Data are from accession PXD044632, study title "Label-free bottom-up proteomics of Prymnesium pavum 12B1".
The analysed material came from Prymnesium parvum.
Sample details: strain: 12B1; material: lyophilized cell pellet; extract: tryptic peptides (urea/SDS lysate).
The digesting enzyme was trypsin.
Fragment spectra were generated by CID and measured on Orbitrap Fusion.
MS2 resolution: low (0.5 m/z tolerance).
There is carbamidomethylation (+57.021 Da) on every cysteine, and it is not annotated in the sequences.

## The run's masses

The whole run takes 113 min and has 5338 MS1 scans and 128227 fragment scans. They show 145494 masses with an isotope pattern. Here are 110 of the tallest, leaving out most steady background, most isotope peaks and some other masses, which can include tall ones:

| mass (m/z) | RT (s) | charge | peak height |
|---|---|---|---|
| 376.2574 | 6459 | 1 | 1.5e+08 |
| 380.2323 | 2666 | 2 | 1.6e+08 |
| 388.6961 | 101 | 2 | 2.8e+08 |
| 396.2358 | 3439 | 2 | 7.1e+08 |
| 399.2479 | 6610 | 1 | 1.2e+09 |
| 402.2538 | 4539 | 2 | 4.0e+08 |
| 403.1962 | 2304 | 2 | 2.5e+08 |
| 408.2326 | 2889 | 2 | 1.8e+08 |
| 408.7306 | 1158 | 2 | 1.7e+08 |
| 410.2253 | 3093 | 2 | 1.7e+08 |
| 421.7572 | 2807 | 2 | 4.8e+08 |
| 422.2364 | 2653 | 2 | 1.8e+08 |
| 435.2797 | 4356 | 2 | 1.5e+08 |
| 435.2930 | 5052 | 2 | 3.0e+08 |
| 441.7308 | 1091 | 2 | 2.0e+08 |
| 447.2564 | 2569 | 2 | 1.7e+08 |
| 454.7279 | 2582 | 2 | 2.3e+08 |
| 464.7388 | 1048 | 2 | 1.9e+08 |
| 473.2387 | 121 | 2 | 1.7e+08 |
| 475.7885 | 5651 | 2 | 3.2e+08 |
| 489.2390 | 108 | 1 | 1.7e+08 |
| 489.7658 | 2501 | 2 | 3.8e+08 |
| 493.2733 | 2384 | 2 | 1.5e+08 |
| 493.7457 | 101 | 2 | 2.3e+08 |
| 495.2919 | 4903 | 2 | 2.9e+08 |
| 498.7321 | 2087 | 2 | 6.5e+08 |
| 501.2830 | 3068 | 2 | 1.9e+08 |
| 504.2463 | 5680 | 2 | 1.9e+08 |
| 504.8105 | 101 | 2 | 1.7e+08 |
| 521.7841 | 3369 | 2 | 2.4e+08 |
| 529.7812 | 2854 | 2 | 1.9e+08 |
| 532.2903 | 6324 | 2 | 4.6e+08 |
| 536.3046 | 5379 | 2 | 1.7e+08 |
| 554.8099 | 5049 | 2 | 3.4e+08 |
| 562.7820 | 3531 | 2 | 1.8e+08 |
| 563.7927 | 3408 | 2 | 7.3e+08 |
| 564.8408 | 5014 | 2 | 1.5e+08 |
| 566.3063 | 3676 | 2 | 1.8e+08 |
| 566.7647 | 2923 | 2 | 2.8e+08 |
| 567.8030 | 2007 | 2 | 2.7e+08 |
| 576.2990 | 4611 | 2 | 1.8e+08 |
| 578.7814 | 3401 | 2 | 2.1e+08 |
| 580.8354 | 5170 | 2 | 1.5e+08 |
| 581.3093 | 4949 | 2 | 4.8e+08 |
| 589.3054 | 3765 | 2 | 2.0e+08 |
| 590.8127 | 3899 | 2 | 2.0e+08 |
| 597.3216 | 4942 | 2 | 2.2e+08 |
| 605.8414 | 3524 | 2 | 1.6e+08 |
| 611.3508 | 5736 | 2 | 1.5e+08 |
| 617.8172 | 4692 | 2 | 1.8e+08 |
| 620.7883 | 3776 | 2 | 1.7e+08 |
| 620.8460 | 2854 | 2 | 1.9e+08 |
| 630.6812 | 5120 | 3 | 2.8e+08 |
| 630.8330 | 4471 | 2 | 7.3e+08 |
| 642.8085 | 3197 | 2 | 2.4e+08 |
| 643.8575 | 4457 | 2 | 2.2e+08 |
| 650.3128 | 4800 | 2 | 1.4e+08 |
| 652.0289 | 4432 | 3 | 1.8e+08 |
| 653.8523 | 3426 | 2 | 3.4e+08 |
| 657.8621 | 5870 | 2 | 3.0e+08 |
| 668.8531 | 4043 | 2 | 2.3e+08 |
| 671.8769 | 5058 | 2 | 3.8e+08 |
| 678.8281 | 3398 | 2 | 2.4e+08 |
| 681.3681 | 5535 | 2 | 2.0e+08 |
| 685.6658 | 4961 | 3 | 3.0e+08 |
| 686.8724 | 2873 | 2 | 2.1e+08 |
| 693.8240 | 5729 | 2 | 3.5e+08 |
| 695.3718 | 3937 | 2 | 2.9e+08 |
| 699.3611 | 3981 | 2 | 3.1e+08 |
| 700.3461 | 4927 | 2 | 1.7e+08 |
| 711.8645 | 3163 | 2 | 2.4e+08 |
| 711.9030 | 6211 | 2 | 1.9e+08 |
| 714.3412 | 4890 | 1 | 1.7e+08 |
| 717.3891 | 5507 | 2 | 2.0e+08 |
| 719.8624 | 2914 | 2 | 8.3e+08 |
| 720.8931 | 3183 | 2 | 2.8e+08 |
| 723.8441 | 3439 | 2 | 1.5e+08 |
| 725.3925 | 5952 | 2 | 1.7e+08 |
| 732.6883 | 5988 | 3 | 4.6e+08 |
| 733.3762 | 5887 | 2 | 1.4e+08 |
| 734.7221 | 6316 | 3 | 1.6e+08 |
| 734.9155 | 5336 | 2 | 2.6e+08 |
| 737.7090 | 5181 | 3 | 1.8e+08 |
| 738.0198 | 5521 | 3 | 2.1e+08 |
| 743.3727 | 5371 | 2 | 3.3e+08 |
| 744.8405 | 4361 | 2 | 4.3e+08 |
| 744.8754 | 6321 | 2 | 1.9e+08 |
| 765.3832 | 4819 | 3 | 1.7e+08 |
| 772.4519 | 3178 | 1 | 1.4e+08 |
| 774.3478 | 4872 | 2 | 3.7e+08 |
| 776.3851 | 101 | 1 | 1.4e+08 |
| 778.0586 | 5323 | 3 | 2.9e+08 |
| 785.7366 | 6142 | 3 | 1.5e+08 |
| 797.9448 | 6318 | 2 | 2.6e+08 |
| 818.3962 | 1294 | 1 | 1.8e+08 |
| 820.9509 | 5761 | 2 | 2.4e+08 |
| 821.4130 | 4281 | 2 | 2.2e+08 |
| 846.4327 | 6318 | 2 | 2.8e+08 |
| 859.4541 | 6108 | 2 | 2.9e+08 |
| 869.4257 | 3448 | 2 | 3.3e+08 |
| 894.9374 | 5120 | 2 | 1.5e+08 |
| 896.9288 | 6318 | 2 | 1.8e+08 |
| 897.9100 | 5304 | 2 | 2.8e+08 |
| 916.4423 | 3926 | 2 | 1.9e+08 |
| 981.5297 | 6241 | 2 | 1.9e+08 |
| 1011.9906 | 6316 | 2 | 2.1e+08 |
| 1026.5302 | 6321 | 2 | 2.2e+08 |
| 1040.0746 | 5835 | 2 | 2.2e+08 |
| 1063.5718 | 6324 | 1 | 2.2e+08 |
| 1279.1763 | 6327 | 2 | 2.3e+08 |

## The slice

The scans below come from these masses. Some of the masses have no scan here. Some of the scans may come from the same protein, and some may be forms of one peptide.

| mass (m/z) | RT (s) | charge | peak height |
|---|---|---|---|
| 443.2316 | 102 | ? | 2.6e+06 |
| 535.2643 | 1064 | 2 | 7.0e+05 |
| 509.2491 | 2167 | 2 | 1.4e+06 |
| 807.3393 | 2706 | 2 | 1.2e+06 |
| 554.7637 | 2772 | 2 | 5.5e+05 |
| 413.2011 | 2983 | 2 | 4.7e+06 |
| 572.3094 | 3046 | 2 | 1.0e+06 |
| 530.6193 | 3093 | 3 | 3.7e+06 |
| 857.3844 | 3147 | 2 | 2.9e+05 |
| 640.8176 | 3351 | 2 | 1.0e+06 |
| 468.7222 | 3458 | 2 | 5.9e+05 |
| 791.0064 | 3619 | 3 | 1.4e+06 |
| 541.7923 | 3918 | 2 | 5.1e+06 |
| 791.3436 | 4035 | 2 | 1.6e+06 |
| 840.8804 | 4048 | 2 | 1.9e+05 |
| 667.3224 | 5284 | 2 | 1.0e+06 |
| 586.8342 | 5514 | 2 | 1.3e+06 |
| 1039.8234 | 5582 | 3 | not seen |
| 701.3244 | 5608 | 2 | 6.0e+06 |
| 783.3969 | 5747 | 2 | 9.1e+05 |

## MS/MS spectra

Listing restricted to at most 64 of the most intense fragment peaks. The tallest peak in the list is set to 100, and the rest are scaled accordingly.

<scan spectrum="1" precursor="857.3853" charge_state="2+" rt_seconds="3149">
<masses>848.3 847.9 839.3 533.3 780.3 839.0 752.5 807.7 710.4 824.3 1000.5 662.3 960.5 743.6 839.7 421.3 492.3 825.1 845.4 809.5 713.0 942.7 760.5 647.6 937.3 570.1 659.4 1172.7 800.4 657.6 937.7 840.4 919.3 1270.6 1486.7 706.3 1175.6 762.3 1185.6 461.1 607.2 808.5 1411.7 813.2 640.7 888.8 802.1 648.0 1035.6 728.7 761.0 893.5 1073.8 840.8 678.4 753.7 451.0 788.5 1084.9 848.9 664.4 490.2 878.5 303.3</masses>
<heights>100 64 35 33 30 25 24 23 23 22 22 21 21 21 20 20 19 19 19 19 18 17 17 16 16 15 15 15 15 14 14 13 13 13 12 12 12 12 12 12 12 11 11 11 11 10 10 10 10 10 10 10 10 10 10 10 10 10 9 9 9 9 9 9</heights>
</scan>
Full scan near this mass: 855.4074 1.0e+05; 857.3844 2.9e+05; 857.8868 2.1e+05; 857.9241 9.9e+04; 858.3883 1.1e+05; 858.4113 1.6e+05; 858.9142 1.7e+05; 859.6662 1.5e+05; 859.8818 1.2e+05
Interpreted peaks: 303.3 -> y2, 533.3 -> y4, 662.3 -> y5, 809.5 -> y6, 937.3 -> y7, 1486.7 -> y11, 1411.7 -> b11, 492.3 -> a4, 848.3 -> parent-H2O(2+)
Likeliest peptide: QVYEQEQFETEQR (firm)

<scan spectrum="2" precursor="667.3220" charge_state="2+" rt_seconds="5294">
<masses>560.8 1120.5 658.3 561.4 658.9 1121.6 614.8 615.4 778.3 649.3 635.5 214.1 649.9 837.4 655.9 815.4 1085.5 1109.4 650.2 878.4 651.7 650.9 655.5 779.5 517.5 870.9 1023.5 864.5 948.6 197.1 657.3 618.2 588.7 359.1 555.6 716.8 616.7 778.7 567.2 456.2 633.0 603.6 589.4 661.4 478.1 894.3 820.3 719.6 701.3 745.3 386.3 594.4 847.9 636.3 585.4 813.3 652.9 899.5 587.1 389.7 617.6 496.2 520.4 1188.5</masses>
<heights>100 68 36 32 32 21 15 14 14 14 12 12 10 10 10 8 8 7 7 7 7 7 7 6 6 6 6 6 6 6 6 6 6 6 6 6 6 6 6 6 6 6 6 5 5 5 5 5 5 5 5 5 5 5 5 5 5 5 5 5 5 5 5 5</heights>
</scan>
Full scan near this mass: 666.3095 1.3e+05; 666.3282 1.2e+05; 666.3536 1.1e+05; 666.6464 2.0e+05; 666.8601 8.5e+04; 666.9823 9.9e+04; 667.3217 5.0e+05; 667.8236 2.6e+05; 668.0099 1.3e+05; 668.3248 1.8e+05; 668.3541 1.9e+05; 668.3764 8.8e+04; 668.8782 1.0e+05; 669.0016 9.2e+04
Interpreted peaks: 520.4 -> y4, 837.4 -> y7, 1023.5 -> y8, 1120.5 -> y9, 560.8 -> y9(2+), 214.1 -> b2, 820.3 -> y7-NH3, 197.1 -> b2-NH3, 594.4 -> b5-H2O, 658.3 -> parent-H2O(2+), 1121.6 -> y9 13C
Likeliest peptide: VNPWDTTELMK (firm)

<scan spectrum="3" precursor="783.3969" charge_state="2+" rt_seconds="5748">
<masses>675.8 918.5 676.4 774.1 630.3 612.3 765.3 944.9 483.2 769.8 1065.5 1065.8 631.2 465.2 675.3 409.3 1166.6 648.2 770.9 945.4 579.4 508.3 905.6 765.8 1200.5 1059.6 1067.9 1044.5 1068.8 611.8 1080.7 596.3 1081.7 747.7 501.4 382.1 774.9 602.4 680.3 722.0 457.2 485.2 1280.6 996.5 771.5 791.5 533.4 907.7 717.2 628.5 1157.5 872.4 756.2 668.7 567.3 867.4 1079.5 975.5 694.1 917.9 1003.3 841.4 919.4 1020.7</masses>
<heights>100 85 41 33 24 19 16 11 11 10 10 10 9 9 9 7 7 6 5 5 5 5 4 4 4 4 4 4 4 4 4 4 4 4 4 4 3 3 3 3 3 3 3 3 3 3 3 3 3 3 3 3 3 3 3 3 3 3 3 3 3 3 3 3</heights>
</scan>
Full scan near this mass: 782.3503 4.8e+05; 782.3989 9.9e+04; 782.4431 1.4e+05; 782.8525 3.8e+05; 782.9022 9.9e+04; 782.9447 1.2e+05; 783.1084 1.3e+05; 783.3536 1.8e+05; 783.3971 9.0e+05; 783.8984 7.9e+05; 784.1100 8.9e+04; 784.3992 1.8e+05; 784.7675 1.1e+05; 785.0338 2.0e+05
Interpreted peaks: 409.3 -> y3, 508.3 -> y4, 579.4 -> y5, 918.5 -> y8, 1065.5 -> y9, 533.4 -> y9(2+), 1166.6 -> y10, 1280.6 -> y11, 501.4 -> b5, 483.2 -> b5-H2O, 630.3 -> b6-H2O, 841.4 -> b8-NH3, 774.1 -> parent-H2O(2+), 919.4 -> y8 13C
Likeliest peptide: EGVNTFPLEAVYAR (firm)

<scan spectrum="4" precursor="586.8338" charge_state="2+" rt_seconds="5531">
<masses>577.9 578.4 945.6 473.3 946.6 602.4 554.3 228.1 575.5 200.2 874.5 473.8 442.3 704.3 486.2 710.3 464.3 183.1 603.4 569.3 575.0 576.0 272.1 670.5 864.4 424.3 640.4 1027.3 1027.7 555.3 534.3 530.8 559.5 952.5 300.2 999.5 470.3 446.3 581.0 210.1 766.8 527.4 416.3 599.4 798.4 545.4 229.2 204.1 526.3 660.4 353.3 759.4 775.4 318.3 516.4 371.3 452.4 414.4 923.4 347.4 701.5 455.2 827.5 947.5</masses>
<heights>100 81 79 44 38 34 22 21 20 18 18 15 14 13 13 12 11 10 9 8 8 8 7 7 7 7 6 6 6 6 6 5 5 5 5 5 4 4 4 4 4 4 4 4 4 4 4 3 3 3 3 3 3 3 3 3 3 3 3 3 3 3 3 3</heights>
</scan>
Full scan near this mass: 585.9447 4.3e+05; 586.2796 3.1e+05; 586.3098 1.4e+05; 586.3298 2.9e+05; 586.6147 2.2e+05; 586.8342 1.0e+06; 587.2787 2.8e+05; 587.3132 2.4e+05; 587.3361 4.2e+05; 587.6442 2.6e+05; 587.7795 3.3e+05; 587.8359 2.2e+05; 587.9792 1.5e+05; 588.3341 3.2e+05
Interpreted peaks: 204.1 -> y2, 416.3 -> y4, 545.4 -> y5, 602.4 -> y6, 701.5 -> y7, 945.6 -> y9, 473.3 -> y9(2+), 228.1 -> b2, 300.2 -> y3-NH3, 527.4 -> y5-H2O, 464.3 -> y9-H2O(2+), 1027.7 -> y10-NH3, 210.1 -> b2-H2O, 455.2 -> b4-NH3, 554.3 -> b5-NH3, 952.5 -> b9-NH3, 200.2 -> a2, 577.9 -> parent-H2O(2+), 555.3 -> b5-NH3 13C, 603.4 -> y6 13C, 946.6 -> y9 13C
Likeliest peptide: QVPFVGEVLGK (firm)

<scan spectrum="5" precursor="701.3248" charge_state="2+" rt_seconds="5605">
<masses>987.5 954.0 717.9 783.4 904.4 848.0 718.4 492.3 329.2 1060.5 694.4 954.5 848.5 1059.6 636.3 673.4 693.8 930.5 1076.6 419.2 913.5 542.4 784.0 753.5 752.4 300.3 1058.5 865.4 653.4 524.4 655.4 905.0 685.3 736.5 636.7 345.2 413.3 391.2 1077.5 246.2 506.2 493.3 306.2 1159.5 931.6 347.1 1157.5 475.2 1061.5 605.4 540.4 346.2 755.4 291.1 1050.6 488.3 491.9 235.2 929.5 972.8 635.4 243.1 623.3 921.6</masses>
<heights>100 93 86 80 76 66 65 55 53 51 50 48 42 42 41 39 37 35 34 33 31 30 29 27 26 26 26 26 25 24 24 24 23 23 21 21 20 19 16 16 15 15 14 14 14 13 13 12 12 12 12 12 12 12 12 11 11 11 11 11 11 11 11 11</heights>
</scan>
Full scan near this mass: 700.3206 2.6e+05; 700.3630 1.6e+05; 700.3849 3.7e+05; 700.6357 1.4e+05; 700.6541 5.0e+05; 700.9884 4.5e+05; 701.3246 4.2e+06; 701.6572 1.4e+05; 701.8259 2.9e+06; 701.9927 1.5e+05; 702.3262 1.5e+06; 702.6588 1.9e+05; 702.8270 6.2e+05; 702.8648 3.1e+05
Interpreted peaks: none made
Likeliest peptide: unidentified

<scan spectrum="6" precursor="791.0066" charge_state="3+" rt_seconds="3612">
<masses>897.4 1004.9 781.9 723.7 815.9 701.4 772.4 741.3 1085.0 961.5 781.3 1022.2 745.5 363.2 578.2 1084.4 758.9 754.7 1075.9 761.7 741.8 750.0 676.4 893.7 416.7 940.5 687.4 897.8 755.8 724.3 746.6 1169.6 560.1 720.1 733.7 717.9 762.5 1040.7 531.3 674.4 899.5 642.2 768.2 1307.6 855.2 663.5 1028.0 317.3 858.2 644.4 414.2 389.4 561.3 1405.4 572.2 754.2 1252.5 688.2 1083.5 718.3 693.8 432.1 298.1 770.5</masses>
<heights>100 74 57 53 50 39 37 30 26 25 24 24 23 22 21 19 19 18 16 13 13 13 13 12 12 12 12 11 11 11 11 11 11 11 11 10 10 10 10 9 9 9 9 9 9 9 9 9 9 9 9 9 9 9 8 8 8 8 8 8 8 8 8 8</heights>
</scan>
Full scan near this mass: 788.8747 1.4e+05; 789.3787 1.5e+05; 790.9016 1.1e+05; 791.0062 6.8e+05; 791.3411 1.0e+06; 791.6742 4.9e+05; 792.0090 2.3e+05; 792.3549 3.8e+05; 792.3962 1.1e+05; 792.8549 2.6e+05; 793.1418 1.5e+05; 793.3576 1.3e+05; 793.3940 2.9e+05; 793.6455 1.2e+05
Interpreted peaks: 317.3 -> y3, 676.4 -> y6, 531.3 -> y10(2+), 644.4 -> y12(2+), 701.4 -> y13(2+), 758.9 -> y14(2+), 815.9 -> y15(2+), 897.8 -> y16(2+), 1004.9 -> y18(2+), 1085.0 -> y19(2+), 723.7 -> y19(3+), 363.2 -> b3, 578.2 -> b5, 741.3 -> b6, 855.2 -> b7, 1084.4 -> b9, 770.5 -> b14(2+), 1028.0 -> b18(2+), 414.2 -> y4-H2O, 724.3 -> b6-NH3, 717.9 -> b13-H2O(2+) or y19-H2O(3+), 961.5 -> y17(2+) or b17-H2O(2+)
Likeliest peptide: AMCSQYNDNPEAASRPFDAAR (firm)

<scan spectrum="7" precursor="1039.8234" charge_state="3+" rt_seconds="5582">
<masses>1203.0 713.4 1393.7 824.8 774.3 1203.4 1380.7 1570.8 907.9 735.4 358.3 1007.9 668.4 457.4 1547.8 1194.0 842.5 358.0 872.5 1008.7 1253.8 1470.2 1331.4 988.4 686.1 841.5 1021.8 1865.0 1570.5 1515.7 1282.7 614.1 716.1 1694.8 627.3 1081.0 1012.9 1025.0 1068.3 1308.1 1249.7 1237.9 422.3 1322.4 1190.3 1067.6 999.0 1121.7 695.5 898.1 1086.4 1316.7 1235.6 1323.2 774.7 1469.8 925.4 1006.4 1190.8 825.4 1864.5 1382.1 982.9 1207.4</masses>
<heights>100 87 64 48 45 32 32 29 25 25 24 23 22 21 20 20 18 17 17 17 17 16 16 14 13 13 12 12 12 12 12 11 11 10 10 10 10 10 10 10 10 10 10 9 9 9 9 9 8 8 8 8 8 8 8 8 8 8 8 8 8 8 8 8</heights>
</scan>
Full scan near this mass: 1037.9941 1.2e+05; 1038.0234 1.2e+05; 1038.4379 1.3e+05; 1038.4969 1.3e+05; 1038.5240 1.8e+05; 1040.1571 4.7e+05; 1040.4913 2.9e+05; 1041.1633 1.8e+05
Interpreted peaks: 358.3 -> y3, 457.4 -> y4, 735.4 -> y6, 668.4 -> y11(2+), 1547.8 -> y13, 774.3 -> y13(2+), 824.8 -> y14(2+), 999.0 -> y17(2+), 1203.0 -> y21(2+), 1316.7 -> y23(2+), 713.4 -> b7, 1121.7 -> b11, 1235.6 -> b12, 1469.8 -> b14, 1570.8 -> b15, 1249.7 -> b23(2+), 1331.4 -> b24(2+), 1380.7 -> b25(2+), 695.5 -> b7-H2O, 1322.4 -> b24-H2O(2+)
Likeliest peptide: VVETGQVPPTINYATPDPDCDLDYVPNK (good)

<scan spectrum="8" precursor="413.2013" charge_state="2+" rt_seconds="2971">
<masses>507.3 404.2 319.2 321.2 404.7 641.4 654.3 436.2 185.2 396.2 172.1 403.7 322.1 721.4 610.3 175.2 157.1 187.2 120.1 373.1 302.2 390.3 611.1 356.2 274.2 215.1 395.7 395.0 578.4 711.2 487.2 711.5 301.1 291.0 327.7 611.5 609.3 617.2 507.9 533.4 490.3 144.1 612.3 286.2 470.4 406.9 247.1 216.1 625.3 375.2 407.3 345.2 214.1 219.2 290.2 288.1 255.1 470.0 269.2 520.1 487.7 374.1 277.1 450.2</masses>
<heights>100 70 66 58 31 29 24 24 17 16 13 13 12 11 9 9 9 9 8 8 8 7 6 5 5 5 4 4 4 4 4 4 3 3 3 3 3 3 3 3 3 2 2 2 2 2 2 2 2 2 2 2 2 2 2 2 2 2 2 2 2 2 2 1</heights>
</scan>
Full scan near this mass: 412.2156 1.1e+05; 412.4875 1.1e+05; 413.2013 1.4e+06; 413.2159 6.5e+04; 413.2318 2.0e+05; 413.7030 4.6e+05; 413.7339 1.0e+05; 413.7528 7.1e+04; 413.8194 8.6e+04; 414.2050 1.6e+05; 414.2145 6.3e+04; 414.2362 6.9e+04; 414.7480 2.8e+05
Interpreted peaks: 175.2 -> y1, 436.2 -> y3, 507.3 -> y4, 654.3 -> y5, 327.7 -> y5(2+), 711.5 -> y6, 356.2 -> y6(2+), 172.1 -> b2, 319.2 -> b3, 390.3 -> b4, 157.1 -> y1-H2O, 490.3 -> y4-NH3, 301.1 -> b3-H2O, 302.2 -> b3-NH3, 373.1 -> b4-NH3, 487.2 -> b5-NH3, 144.1 -> a2, 404.2 -> parent-H2O(2+), 120.1 -> Imm-F, 374.1 -> b4-NH3 13C
Likeliest peptide: NGFANFR (firm)

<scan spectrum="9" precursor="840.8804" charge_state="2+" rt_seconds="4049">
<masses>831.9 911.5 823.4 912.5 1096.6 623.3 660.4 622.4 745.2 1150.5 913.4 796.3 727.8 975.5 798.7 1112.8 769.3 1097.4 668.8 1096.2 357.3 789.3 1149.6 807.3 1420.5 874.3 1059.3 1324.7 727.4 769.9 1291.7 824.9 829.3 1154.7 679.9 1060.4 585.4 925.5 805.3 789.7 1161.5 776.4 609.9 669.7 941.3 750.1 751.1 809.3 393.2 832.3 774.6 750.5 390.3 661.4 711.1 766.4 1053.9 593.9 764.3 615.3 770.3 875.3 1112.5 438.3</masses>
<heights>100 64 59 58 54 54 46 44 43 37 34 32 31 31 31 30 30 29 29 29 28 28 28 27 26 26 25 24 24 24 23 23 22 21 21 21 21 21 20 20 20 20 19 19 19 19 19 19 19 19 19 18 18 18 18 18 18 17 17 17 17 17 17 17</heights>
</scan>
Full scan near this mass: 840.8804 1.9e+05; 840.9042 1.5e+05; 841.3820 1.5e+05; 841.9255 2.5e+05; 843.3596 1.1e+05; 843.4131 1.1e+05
Interpreted peaks: 393.2 -> y3, 622.4 -> y5, 750.5 -> y6, 807.3 -> y7, 1096.6 -> y9, 1324.7 -> y11, 357.3 -> b3, 585.4 -> b5, 745.2 -> b6, 874.3 -> b7, 1059.3 -> b9, 727.4 -> b6-H2O, 831.9 -> parent-H2O(2+), 875.3 -> b7 13C, 1060.4 -> b9 13C, 1097.4 -> y9 13C
Likeliest peptide: DLQEVCEGQTQFAR (firm)

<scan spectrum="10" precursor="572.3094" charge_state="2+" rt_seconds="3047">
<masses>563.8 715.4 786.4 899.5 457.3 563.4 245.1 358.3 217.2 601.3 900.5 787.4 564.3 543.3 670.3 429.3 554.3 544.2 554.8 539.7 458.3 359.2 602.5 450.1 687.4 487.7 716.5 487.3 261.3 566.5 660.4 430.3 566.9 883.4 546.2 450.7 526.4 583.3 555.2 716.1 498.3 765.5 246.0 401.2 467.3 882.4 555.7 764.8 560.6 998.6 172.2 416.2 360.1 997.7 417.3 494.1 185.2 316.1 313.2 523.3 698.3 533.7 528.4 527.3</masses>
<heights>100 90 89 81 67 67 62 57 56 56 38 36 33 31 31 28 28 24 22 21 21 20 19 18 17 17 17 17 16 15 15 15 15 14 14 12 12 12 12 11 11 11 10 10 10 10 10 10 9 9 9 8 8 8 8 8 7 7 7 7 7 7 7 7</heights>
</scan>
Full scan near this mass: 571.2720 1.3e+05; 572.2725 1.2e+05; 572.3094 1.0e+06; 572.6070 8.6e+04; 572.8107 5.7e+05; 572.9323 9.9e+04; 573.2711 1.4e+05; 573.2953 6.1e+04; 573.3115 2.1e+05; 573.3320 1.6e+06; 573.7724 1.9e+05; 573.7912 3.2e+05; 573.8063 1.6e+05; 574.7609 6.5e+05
Interpreted peaks: 261.3 -> y2, 457.3 -> y4, 601.3 -> y6, 715.4 -> y7, 786.4 -> y8, 899.5 -> y9, 245.1 -> b2, 358.3 -> b3, 429.3 -> b4, 543.3 -> b5, 687.4 -> b7, 883.4 -> b9, 997.7 -> b10, 698.3 -> y7-NH3, 882.4 -> y9-NH3, 670.3 -> b7-NH3, 217.2 -> a2, 401.2 -> a4, 526.4 -> y5-H2O or b5-NH3, 583.3 -> b6-NH3 or y6-H2O, 563.8 -> parent-H2O(2+), 359.2 -> b3 13C, 458.3 -> y4 13C, 602.5 -> y6 13C, 787.4 -> y8 13C, 900.5 -> y9 13C
Likeliest peptide: MLLANGSPVNK (firm)

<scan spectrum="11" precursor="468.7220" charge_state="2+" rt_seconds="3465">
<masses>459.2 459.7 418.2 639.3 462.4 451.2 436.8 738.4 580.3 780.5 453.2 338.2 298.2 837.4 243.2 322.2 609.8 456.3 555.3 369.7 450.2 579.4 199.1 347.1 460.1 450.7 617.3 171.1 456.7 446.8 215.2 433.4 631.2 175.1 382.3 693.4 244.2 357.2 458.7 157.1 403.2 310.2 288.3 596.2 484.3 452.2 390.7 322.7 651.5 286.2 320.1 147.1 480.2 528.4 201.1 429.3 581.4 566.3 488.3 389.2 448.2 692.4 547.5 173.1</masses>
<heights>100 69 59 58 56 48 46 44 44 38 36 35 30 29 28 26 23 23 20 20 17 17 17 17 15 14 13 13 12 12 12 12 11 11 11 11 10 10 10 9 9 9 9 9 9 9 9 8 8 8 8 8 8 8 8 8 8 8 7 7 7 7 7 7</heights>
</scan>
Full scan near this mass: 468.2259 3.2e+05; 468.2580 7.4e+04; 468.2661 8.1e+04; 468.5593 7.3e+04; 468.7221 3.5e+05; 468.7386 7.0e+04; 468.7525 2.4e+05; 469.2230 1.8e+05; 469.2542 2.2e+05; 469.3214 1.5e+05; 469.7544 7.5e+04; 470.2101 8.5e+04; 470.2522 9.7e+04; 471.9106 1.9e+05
Interpreted peaks: 175.1 -> y1, 322.2 -> y2, 453.2 -> y3, 639.3 -> y4, 320.1 -> y4(2+), 738.4 -> y5, 369.7 -> y5(2+), 418.2 -> y6(2+), 199.1 -> b2, 298.2 -> b3, 484.3 -> b4, 157.1 -> y1-H2O, 171.1 -> a2, 456.3 -> a4, 459.7 -> parent-H2O(2+)
Likeliest peptide: TPVWMM(+15.99)R (fair); TPVWM(+15.99)MR (speculative)
Localization is not certain.

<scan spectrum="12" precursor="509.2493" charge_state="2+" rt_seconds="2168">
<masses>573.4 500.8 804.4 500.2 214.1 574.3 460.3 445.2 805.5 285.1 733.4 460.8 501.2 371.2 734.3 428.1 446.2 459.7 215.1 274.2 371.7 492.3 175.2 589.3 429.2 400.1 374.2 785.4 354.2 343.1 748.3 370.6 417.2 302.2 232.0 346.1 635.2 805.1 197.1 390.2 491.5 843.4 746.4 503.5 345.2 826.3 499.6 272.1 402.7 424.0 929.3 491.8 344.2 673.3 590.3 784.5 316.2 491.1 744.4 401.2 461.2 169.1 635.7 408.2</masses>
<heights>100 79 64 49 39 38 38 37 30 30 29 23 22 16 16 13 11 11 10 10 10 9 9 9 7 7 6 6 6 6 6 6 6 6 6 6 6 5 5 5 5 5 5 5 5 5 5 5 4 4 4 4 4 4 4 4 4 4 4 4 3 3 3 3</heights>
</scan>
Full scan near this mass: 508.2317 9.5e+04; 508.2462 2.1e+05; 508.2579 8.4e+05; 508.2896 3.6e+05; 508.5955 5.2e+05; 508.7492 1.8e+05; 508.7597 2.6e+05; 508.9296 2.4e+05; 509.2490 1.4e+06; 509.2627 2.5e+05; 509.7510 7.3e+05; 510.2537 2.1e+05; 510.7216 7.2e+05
Interpreted peaks: 175.2 -> y1, 274.2 -> y2, 345.2 -> y3, 573.4 -> y5, 733.4 -> y6, 804.4 -> y7, 402.7 -> y7(2+), 459.7 -> y8(2+), 214.1 -> b2, 285.1 -> b3, 445.2 -> b4, 673.3 -> b6, 744.4 -> b7, 843.4 -> b8, 197.1 -> b2-NH3, 428.1 -> b4-NH3, 826.3 -> b8-NH3, 417.2 -> a4, 500.2 -> parent-H2O(2+), 446.2 -> b4 13C, 574.3 -> y5 13C, 734.3 -> y6 13C
Likeliest peptide: VNACPMAVR (firm)

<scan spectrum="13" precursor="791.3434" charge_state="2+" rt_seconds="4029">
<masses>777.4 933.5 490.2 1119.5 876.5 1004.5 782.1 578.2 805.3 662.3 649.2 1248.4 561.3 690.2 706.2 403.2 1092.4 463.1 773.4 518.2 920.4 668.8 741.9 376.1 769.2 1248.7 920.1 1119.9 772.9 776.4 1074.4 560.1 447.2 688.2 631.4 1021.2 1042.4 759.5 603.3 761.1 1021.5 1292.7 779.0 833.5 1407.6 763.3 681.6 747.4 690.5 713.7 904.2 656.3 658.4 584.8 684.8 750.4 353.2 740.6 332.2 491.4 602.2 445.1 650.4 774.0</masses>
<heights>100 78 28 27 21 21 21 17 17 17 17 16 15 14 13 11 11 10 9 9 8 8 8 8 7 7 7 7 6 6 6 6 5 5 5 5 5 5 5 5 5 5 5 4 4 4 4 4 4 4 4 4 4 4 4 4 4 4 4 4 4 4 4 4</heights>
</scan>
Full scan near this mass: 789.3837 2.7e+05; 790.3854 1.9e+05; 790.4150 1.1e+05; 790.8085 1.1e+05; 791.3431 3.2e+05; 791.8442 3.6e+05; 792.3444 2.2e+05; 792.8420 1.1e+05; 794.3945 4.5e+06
Interpreted peaks: 403.2 -> y3, 490.2 -> y4, 561.3 -> y5, 662.3 -> y6, 777.4 -> y7, 876.5 -> y8, 933.5 -> y9, 1004.5 -> y10, 1119.5 -> y11, 1248.4 -> y12, 690.2 -> y13(2+), 463.1 -> b4, 578.2 -> b5, 649.2 -> b6, 706.2 -> b7, 805.3 -> b8, 920.4 -> b9, 1021.5 -> b10, 1092.4 -> b11, 1407.6 -> b14, 445.1 -> b4-H2O, 560.1 -> b5-H2O, 631.4 -> b6-H2O, 688.2 -> b7-H2O, 1074.4 -> b11-H2O, 782.1 -> parent-H2O(2+), 491.4 -> y4 13C, 650.4 -> b6 13C
Likeliest peptide: MAMEDAGVDTASIDR (firm)

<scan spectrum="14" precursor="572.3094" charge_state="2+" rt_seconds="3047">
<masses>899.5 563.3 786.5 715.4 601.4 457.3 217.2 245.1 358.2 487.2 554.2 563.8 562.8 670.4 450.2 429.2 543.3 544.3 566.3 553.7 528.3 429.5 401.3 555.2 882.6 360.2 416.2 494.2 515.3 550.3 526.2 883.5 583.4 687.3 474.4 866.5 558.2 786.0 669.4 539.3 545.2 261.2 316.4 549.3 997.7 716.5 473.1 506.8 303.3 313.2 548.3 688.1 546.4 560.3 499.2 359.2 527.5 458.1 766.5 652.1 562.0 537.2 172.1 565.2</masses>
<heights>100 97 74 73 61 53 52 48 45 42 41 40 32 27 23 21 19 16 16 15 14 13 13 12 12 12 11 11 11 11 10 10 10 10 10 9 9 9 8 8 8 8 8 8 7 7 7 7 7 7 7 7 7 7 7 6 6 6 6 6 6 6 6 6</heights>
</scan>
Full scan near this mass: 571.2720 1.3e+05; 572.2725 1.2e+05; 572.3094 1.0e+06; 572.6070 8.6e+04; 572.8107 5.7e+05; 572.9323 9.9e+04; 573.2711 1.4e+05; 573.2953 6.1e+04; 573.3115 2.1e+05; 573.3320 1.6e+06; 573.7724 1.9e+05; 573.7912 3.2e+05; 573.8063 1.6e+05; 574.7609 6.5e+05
Same precursor as scan 10 and at about the same time. The peaks in common include that scan's b7, b9, y2, y4, y6, y7, y8 and y9.
Interpreted peaks: 261.2 -> y2, 360.2 -> y3, 457.3 -> y4, 601.4 -> y6, 715.4 -> y7, 786.5 -> y8, 899.5 -> y9, 450.2 -> y9(2+), 506.8 -> y10(2+), 245.1 -> b2, 358.2 -> b3, 429.2 -> b4, 543.3 -> b5, 687.3 -> b7, 883.5 -> b9, 882.6 -> y9-NH3, 526.2 -> b5-NH3, 669.4 -> b7-H2O, 670.4 -> b7-NH3, 766.5 -> b8-H2O, 866.5 -> b9-NH3, 217.2 -> a2, 401.3 -> a4, 515.3 -> a5, 583.4 -> y6-H2O or b6-NH3, 563.3 -> parent-H2O(2+), 359.2 -> b3 13C, 458.1 -> y4 13C, 716.5 -> y7 13C
Likeliest peptide: MLLANGSPVNK (firm)

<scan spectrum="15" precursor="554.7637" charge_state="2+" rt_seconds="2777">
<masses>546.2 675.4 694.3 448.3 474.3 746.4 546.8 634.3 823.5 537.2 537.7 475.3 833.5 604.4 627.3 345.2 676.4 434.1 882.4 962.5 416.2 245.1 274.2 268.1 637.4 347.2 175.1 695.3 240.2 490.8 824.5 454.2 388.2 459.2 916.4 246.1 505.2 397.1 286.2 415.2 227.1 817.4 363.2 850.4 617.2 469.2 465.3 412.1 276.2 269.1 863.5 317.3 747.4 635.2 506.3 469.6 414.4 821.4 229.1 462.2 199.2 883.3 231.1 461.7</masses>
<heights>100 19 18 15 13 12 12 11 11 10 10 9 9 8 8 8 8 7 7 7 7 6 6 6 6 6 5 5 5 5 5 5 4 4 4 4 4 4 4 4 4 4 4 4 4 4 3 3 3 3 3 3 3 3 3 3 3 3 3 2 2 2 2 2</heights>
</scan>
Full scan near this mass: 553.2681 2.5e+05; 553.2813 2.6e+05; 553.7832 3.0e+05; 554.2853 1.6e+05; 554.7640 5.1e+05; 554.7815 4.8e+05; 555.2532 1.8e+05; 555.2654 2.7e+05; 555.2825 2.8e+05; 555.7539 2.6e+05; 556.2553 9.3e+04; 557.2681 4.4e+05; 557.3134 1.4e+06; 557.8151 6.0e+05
Interpreted peaks: 175.1 -> y1, 274.2 -> y2, 345.2 -> y3, 474.3 -> y4, 637.4 -> y5, 694.3 -> y6, 823.5 -> y7, 461.7 -> y8(2+), 286.2 -> b3, 415.2 -> b4, 962.5 -> y9-NH3, 268.1 -> b3-H2O, 397.1 -> b4-H2O, 454.2 -> b5-H2O, 617.2 -> b6-H2O, 746.4 -> b7-H2O, 817.4 -> b8-H2O, 916.4 -> b9-H2O, 546.2 -> parent-H2O(2+), 695.3 -> y6 13C, 747.4 -> b7-H2O 13C, 824.5 -> y7 13C
Likeliest peptide: EGVEGYEAVR (firm)

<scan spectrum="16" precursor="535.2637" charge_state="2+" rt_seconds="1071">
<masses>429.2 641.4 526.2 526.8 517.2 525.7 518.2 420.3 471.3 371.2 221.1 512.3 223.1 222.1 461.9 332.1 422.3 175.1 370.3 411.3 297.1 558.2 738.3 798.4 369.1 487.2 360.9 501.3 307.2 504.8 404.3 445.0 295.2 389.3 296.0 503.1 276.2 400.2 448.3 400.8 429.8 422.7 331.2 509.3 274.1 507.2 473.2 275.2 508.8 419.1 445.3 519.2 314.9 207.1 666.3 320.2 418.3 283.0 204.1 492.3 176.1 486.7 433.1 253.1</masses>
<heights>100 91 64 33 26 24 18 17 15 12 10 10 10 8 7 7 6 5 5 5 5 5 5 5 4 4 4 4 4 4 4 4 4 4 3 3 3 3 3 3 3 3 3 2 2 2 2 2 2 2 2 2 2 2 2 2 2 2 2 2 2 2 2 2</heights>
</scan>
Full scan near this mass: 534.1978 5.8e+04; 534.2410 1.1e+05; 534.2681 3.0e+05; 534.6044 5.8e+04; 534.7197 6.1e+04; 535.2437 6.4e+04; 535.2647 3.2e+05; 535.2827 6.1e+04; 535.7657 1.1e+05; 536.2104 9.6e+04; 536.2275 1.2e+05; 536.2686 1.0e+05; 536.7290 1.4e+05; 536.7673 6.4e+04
Interpreted peaks: 332.1 -> y3, 429.2 -> y4, 558.2 -> y5, 221.1 -> b5(2+), 512.3 -> b6, 641.4 -> b7, 738.3 -> b8, 526.2 -> parent-H2O(2+)
Likeliest peptide: RAAAAAEPPSE (good)

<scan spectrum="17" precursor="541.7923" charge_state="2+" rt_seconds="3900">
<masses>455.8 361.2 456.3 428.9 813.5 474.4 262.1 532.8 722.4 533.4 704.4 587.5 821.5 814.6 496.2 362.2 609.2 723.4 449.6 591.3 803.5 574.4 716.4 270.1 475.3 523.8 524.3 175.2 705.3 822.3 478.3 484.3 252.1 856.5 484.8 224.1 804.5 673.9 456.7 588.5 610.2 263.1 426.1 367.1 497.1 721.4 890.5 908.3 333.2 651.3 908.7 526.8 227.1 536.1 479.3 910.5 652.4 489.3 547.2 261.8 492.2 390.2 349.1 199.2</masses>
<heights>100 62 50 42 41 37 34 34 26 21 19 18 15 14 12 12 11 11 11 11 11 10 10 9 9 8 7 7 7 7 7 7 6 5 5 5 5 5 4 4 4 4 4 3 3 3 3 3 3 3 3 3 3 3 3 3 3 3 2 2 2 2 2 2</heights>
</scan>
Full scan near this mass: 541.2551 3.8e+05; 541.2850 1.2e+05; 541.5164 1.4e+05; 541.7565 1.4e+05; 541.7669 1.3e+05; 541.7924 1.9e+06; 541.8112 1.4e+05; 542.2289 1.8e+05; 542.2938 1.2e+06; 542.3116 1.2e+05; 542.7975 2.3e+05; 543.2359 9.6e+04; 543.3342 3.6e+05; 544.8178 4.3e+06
Interpreted peaks: 175.2 -> y1, 262.1 -> y2, 361.2 -> y3, 474.4 -> y4, 587.5 -> y5, 716.4 -> y6, 813.5 -> y7, 910.5 -> y8, 455.8 -> y8(2+), 484.3 -> y9(2+), 270.1 -> b3, 367.1 -> b4, 496.2 -> b5, 609.2 -> b6, 722.4 -> b7, 821.5 -> b8, 252.1 -> b3-H2O, 478.3 -> b5-H2O, 591.3 -> b6-H2O, 704.4 -> b7-H2O, 803.5 -> b8-H2O, 890.5 -> b9-H2O, 532.8 -> parent-H2O(2+), 362.2 -> y3 13C, 475.3 -> y4 13C, 479.3 -> b5-H2O 13C, 497.1 -> b5 13C, 588.5 -> y5 13C, 610.2 -> b6 13C, 705.3 -> b7-H2O 13C, 723.4 -> b7 13C, 804.5 -> b8-H2O 13C, 814.6 -> y7 13C, 822.3 -> b8 13C
Likeliest peptide: DGPPELIVSR (firm)

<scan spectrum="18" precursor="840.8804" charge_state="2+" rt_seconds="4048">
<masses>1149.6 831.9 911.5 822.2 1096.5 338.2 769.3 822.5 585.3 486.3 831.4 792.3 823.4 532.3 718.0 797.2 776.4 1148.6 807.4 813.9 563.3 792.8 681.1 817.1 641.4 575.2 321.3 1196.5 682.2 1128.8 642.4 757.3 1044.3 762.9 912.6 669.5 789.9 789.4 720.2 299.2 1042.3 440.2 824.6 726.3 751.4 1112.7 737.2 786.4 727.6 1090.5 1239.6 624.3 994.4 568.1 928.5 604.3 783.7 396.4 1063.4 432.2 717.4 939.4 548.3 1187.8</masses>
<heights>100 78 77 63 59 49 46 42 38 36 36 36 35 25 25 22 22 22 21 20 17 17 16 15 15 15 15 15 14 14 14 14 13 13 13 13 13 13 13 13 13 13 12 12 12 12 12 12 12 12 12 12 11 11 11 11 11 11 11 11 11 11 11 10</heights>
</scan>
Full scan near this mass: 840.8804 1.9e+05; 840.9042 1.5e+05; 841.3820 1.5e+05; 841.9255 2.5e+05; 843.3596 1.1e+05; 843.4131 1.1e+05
Same precursor as scan 9 and at about the same time. Shared peaks include scan 9's b5, y7 and y9.
Interpreted peaks: 807.4 -> y7, 1096.5 -> y9, 783.7 -> y13(2+), 486.3 -> b4, 585.3 -> b5, 604.3 -> y5-H2O, 789.4 -> y7-H2O, 717.4 -> a6, 831.9 -> parent-H2O(2+)
Likeliest peptide: DLQEVCEGQTQFAR (good)

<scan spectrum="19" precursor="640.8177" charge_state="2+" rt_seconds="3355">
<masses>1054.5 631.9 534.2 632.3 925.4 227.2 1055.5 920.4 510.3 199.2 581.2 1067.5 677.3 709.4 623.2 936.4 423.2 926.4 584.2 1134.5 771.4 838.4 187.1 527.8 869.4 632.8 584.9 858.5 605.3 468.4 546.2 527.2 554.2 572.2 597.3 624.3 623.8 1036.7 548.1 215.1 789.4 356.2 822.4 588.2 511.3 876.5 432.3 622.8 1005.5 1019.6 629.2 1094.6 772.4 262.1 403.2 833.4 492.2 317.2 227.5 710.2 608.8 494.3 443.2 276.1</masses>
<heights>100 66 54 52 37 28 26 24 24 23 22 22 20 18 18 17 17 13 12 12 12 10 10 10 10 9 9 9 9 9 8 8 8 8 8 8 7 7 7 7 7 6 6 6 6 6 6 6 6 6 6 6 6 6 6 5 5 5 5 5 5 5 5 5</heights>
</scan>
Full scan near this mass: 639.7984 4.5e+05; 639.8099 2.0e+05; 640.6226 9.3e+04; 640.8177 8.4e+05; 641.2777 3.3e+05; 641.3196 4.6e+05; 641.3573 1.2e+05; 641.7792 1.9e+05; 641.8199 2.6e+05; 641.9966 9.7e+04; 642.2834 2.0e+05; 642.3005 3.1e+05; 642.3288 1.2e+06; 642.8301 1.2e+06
Interpreted peaks: 276.1 -> y2, 423.2 -> y3, 510.3 -> y4, 581.2 -> y5, 709.4 -> y6, 838.4 -> y7, 925.4 -> y8, 1054.5 -> y9, 527.8 -> y9(2+), 584.2 -> y10(2+), 227.2 -> b2, 356.2 -> b3, 443.2 -> b4, 572.2 -> b5, 771.4 -> b7, 858.5 -> b8, 1005.5 -> b9, 1134.5 -> b10, 492.2 -> y4-H2O, 554.2 -> b5-H2O, 199.2 -> a2, 631.9 -> parent-H2O(2+), 511.3 -> y4 13C, 772.4 -> b7 13C, 926.4 -> y8 13C, 1055.5 -> y9 13C
Likeliest peptide: LLESEQASFEK (firm)

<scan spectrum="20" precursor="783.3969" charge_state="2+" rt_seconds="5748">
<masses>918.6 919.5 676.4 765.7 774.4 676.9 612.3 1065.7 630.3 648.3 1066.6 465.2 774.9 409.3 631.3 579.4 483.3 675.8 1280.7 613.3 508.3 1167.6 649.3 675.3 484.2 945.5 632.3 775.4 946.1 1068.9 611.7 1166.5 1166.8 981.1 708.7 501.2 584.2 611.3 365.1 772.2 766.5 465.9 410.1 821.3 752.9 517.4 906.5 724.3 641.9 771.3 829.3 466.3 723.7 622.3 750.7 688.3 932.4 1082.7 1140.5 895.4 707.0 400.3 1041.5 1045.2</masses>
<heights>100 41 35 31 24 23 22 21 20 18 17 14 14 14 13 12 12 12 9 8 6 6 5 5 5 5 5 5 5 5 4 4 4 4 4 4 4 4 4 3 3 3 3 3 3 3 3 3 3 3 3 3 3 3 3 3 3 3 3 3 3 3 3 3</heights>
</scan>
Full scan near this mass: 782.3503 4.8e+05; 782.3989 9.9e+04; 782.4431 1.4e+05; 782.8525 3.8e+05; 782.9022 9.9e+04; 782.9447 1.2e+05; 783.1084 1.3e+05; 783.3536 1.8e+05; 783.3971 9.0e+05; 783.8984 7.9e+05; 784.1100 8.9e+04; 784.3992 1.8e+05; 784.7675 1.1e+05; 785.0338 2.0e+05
The same precursor as scan 3 and at about the same time. Shared peaks include that scan's b5, y3, y4, y5, y8, y9 and y11.
Interpreted peaks: 409.3 -> y3, 508.3 -> y4, 579.4 -> y5, 918.6 -> y8, 1065.7 -> y9, 1280.7 -> y11, 400.3 -> b4, 501.2 -> b5, 648.3 -> b6, 483.3 -> b5-H2O, 630.3 -> b6-H2O, 1041.5 -> b10-NH3, 774.4 -> parent-H2O(2+), 410.1 -> y3 13C, 649.3 -> b6 13C, 919.5 -> y8 13C, 1066.6 -> y9 13C
Likeliest peptide: EGVNTFPLEAVYAR (firm)

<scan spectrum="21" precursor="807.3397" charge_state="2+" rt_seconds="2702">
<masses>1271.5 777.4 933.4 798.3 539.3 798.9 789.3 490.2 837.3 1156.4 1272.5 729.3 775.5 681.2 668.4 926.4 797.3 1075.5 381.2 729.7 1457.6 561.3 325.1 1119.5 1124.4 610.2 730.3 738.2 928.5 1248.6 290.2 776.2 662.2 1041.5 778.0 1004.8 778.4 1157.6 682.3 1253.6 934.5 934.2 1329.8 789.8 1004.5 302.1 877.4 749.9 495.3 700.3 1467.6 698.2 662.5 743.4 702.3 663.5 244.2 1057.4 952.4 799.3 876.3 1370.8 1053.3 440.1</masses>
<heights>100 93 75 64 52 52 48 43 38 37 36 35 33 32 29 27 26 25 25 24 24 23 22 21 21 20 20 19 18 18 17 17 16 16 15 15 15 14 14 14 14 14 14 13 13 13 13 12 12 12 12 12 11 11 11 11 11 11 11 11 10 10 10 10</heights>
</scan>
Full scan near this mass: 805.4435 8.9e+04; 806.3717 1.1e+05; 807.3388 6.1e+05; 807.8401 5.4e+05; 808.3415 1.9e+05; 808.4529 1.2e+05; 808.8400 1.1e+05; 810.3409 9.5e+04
Against scan 13, the neutral mass is about 31.99 Da heavier. Shared peaks include that scan's y4, y5, y7, y8, y9, y10, y11 and y12. Shifted by that mass: scan 13's b4 to 495.3, b5 to 610.2, b6 to 681.2, b7 to 738.2, b8 to 837.3.
Interpreted peaks: 290.2 -> y2, 490.2 -> y4, 561.3 -> y5, 777.4 -> y7, 876.3 -> y8, 933.4 -> y9, 1004.5 -> y10, 1119.5 -> y11, 1248.6 -> y12, 698.2 -> y13(2+), 495.3 -> b4, 610.2 -> b5, 681.2 -> b6, 738.2 -> b7, 837.3 -> b8, 952.4 -> b9, 1053.3 -> b10, 1124.4 -> b11, 798.3 -> parent-H2O(2+), 682.3 -> b6 13C
Likeliest peptide: M(+15.99)AM(+15.99)EDAGVDTASIDR (firm)

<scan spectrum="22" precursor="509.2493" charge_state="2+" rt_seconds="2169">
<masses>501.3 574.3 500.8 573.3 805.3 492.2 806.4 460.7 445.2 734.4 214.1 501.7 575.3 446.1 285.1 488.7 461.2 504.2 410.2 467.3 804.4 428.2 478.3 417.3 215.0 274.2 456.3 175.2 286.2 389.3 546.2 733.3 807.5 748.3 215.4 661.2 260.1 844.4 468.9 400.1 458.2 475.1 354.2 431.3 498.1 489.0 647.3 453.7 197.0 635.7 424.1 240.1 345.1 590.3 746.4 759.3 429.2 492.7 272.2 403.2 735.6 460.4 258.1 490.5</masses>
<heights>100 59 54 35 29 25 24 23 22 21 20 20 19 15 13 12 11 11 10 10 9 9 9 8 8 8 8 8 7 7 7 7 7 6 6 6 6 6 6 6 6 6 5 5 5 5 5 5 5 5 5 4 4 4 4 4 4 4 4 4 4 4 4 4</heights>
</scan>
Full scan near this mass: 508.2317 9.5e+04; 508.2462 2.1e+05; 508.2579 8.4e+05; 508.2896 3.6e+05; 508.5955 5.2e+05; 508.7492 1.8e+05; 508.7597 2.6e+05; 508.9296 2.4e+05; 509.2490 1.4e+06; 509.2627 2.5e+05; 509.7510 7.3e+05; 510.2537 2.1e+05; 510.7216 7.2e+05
Same precursor as scan 12 and at about the same time. Recurring here: that scan's b2, b3, b4, y1, y2, y5, y6 and y7.
Interpreted peaks: 175.2 -> y1, 274.2 -> y2, 573.3 -> y5, 733.3 -> y6, 804.4 -> y7, 214.1 -> b2, 285.1 -> b3, 445.2 -> b4, 458.2 -> y4-H2O, 197.0 -> b2-NH3, 428.2 -> b4-NH3
Likeliest peptide: VNACPMAVR (firm)

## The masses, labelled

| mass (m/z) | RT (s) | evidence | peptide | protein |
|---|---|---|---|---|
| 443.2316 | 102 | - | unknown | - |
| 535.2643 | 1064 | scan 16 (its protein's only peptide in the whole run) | RAAAAAEPPSE | Uncharacterized protein (A0AB34J7B9) (rests on one peptide) |
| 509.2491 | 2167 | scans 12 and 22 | VNACPMAVR | Plant heme peroxidase family profile domain-containing protein (A0AB34K399) |
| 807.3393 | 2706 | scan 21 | M(+15.99)AM(+15.99)EDAGVDTASIDR | 3-oxoacyl-[acyl-carrier-protein] synthase (A0AB34IGA7) |
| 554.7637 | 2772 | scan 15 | EGVEGYEAVR | AAA+ ATPase domain-containing protein (A0AB34IND3) |
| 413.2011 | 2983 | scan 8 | NGFANFR | Uroporphyrinogen decarboxylase (A0AB34K2Q5) |
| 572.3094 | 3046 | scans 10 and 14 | MLLANGSPVNK | Plant heme peroxidase family profile domain-containing protein (A0AB34K399) |
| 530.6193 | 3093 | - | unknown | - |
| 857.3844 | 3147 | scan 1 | QVYEQEQFETEQR | AAA+ ATPase domain-containing protein (A0AB34IND3) |
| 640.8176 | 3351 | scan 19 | LLESEQASFEK | AAA+ ATPase domain-containing protein (A0AB34IND3) |
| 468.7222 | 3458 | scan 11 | TPVWMM(+15.99)R (site uncertain) | Uroporphyrinogen decarboxylase (A0AB34K2Q5) |
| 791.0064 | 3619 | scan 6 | AMCSQYNDNPEAASRPFDAAR | 3-oxoacyl-[acyl-carrier-protein] synthase (A0AB34IGA7) |
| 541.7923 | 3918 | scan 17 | DGPPELIVSR | Uroporphyrinogen decarboxylase (A0AB34K2Q5) |
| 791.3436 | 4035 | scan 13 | MAMEDAGVDTASIDR | 3-oxoacyl-[acyl-carrier-protein] synthase (A0AB34IGA7) |
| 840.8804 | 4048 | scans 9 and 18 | DLQEVCEGQTQFAR | AAA+ ATPase domain-containing protein (A0AB34IND3) |
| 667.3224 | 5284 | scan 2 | VNPWDTTELMK | CBM20 domain-containing protein (A0AB34J3I5) |
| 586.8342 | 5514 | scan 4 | QVPFVGEVLGK | Uroporphyrinogen decarboxylase (A0AB34K2Q5) |
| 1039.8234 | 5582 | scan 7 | VVETGQVPPTINYATPDPDCDLDYVPNK | 3-oxoacyl-[acyl-carrier-protein] synthase (A0AB34IGA7) |
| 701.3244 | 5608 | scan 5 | unknown | - |
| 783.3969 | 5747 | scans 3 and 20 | EGVNTFPLEAVYAR | CBM20 domain-containing protein (A0AB34J3I5) |

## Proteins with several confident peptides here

- Scans 1, 9, 15, 18 and 19: 4 peptides of AAA+ ATPase domain-containing protein (AB1Y20_011111, A0AB34IND3). These scans cover residues 439-452, 836-848, 1144-1154 and 2172-2181 of its 3681 residues.
- Scans 2, 3 and 20: 2 peptides of CBM20 domain-containing protein (AB1Y20_005174, A0AB34J3I5). These scans cover residues 518-531 and 557-567 of its 975 residues.
- Scans 4, 8, 11 and 17: 4 peptides of Uroporphyrinogen decarboxylase (AB1Y20_009856, A0AB34K2Q5). These scans cover residues 74-80, 175-185, 220-226 and 364-373 of its 415 residues.
- Scans 6, 7, 13 and 21: 3 peptides of 3-oxoacyl-[acyl-carrier-protein] synthase (AB1Y20_011575, A0AB34IGA7). These scans cover residues 122-136, 244-264 and 394-421 of its 452 residues.
- Scans 10, 12, 14 and 22: 2 peptides of Plant heme peroxidase family profile domain-containing protein (AB1Y20_009049, A0AB34K399). These scans cover residues 88-96 and 398-408 of its 491 residues.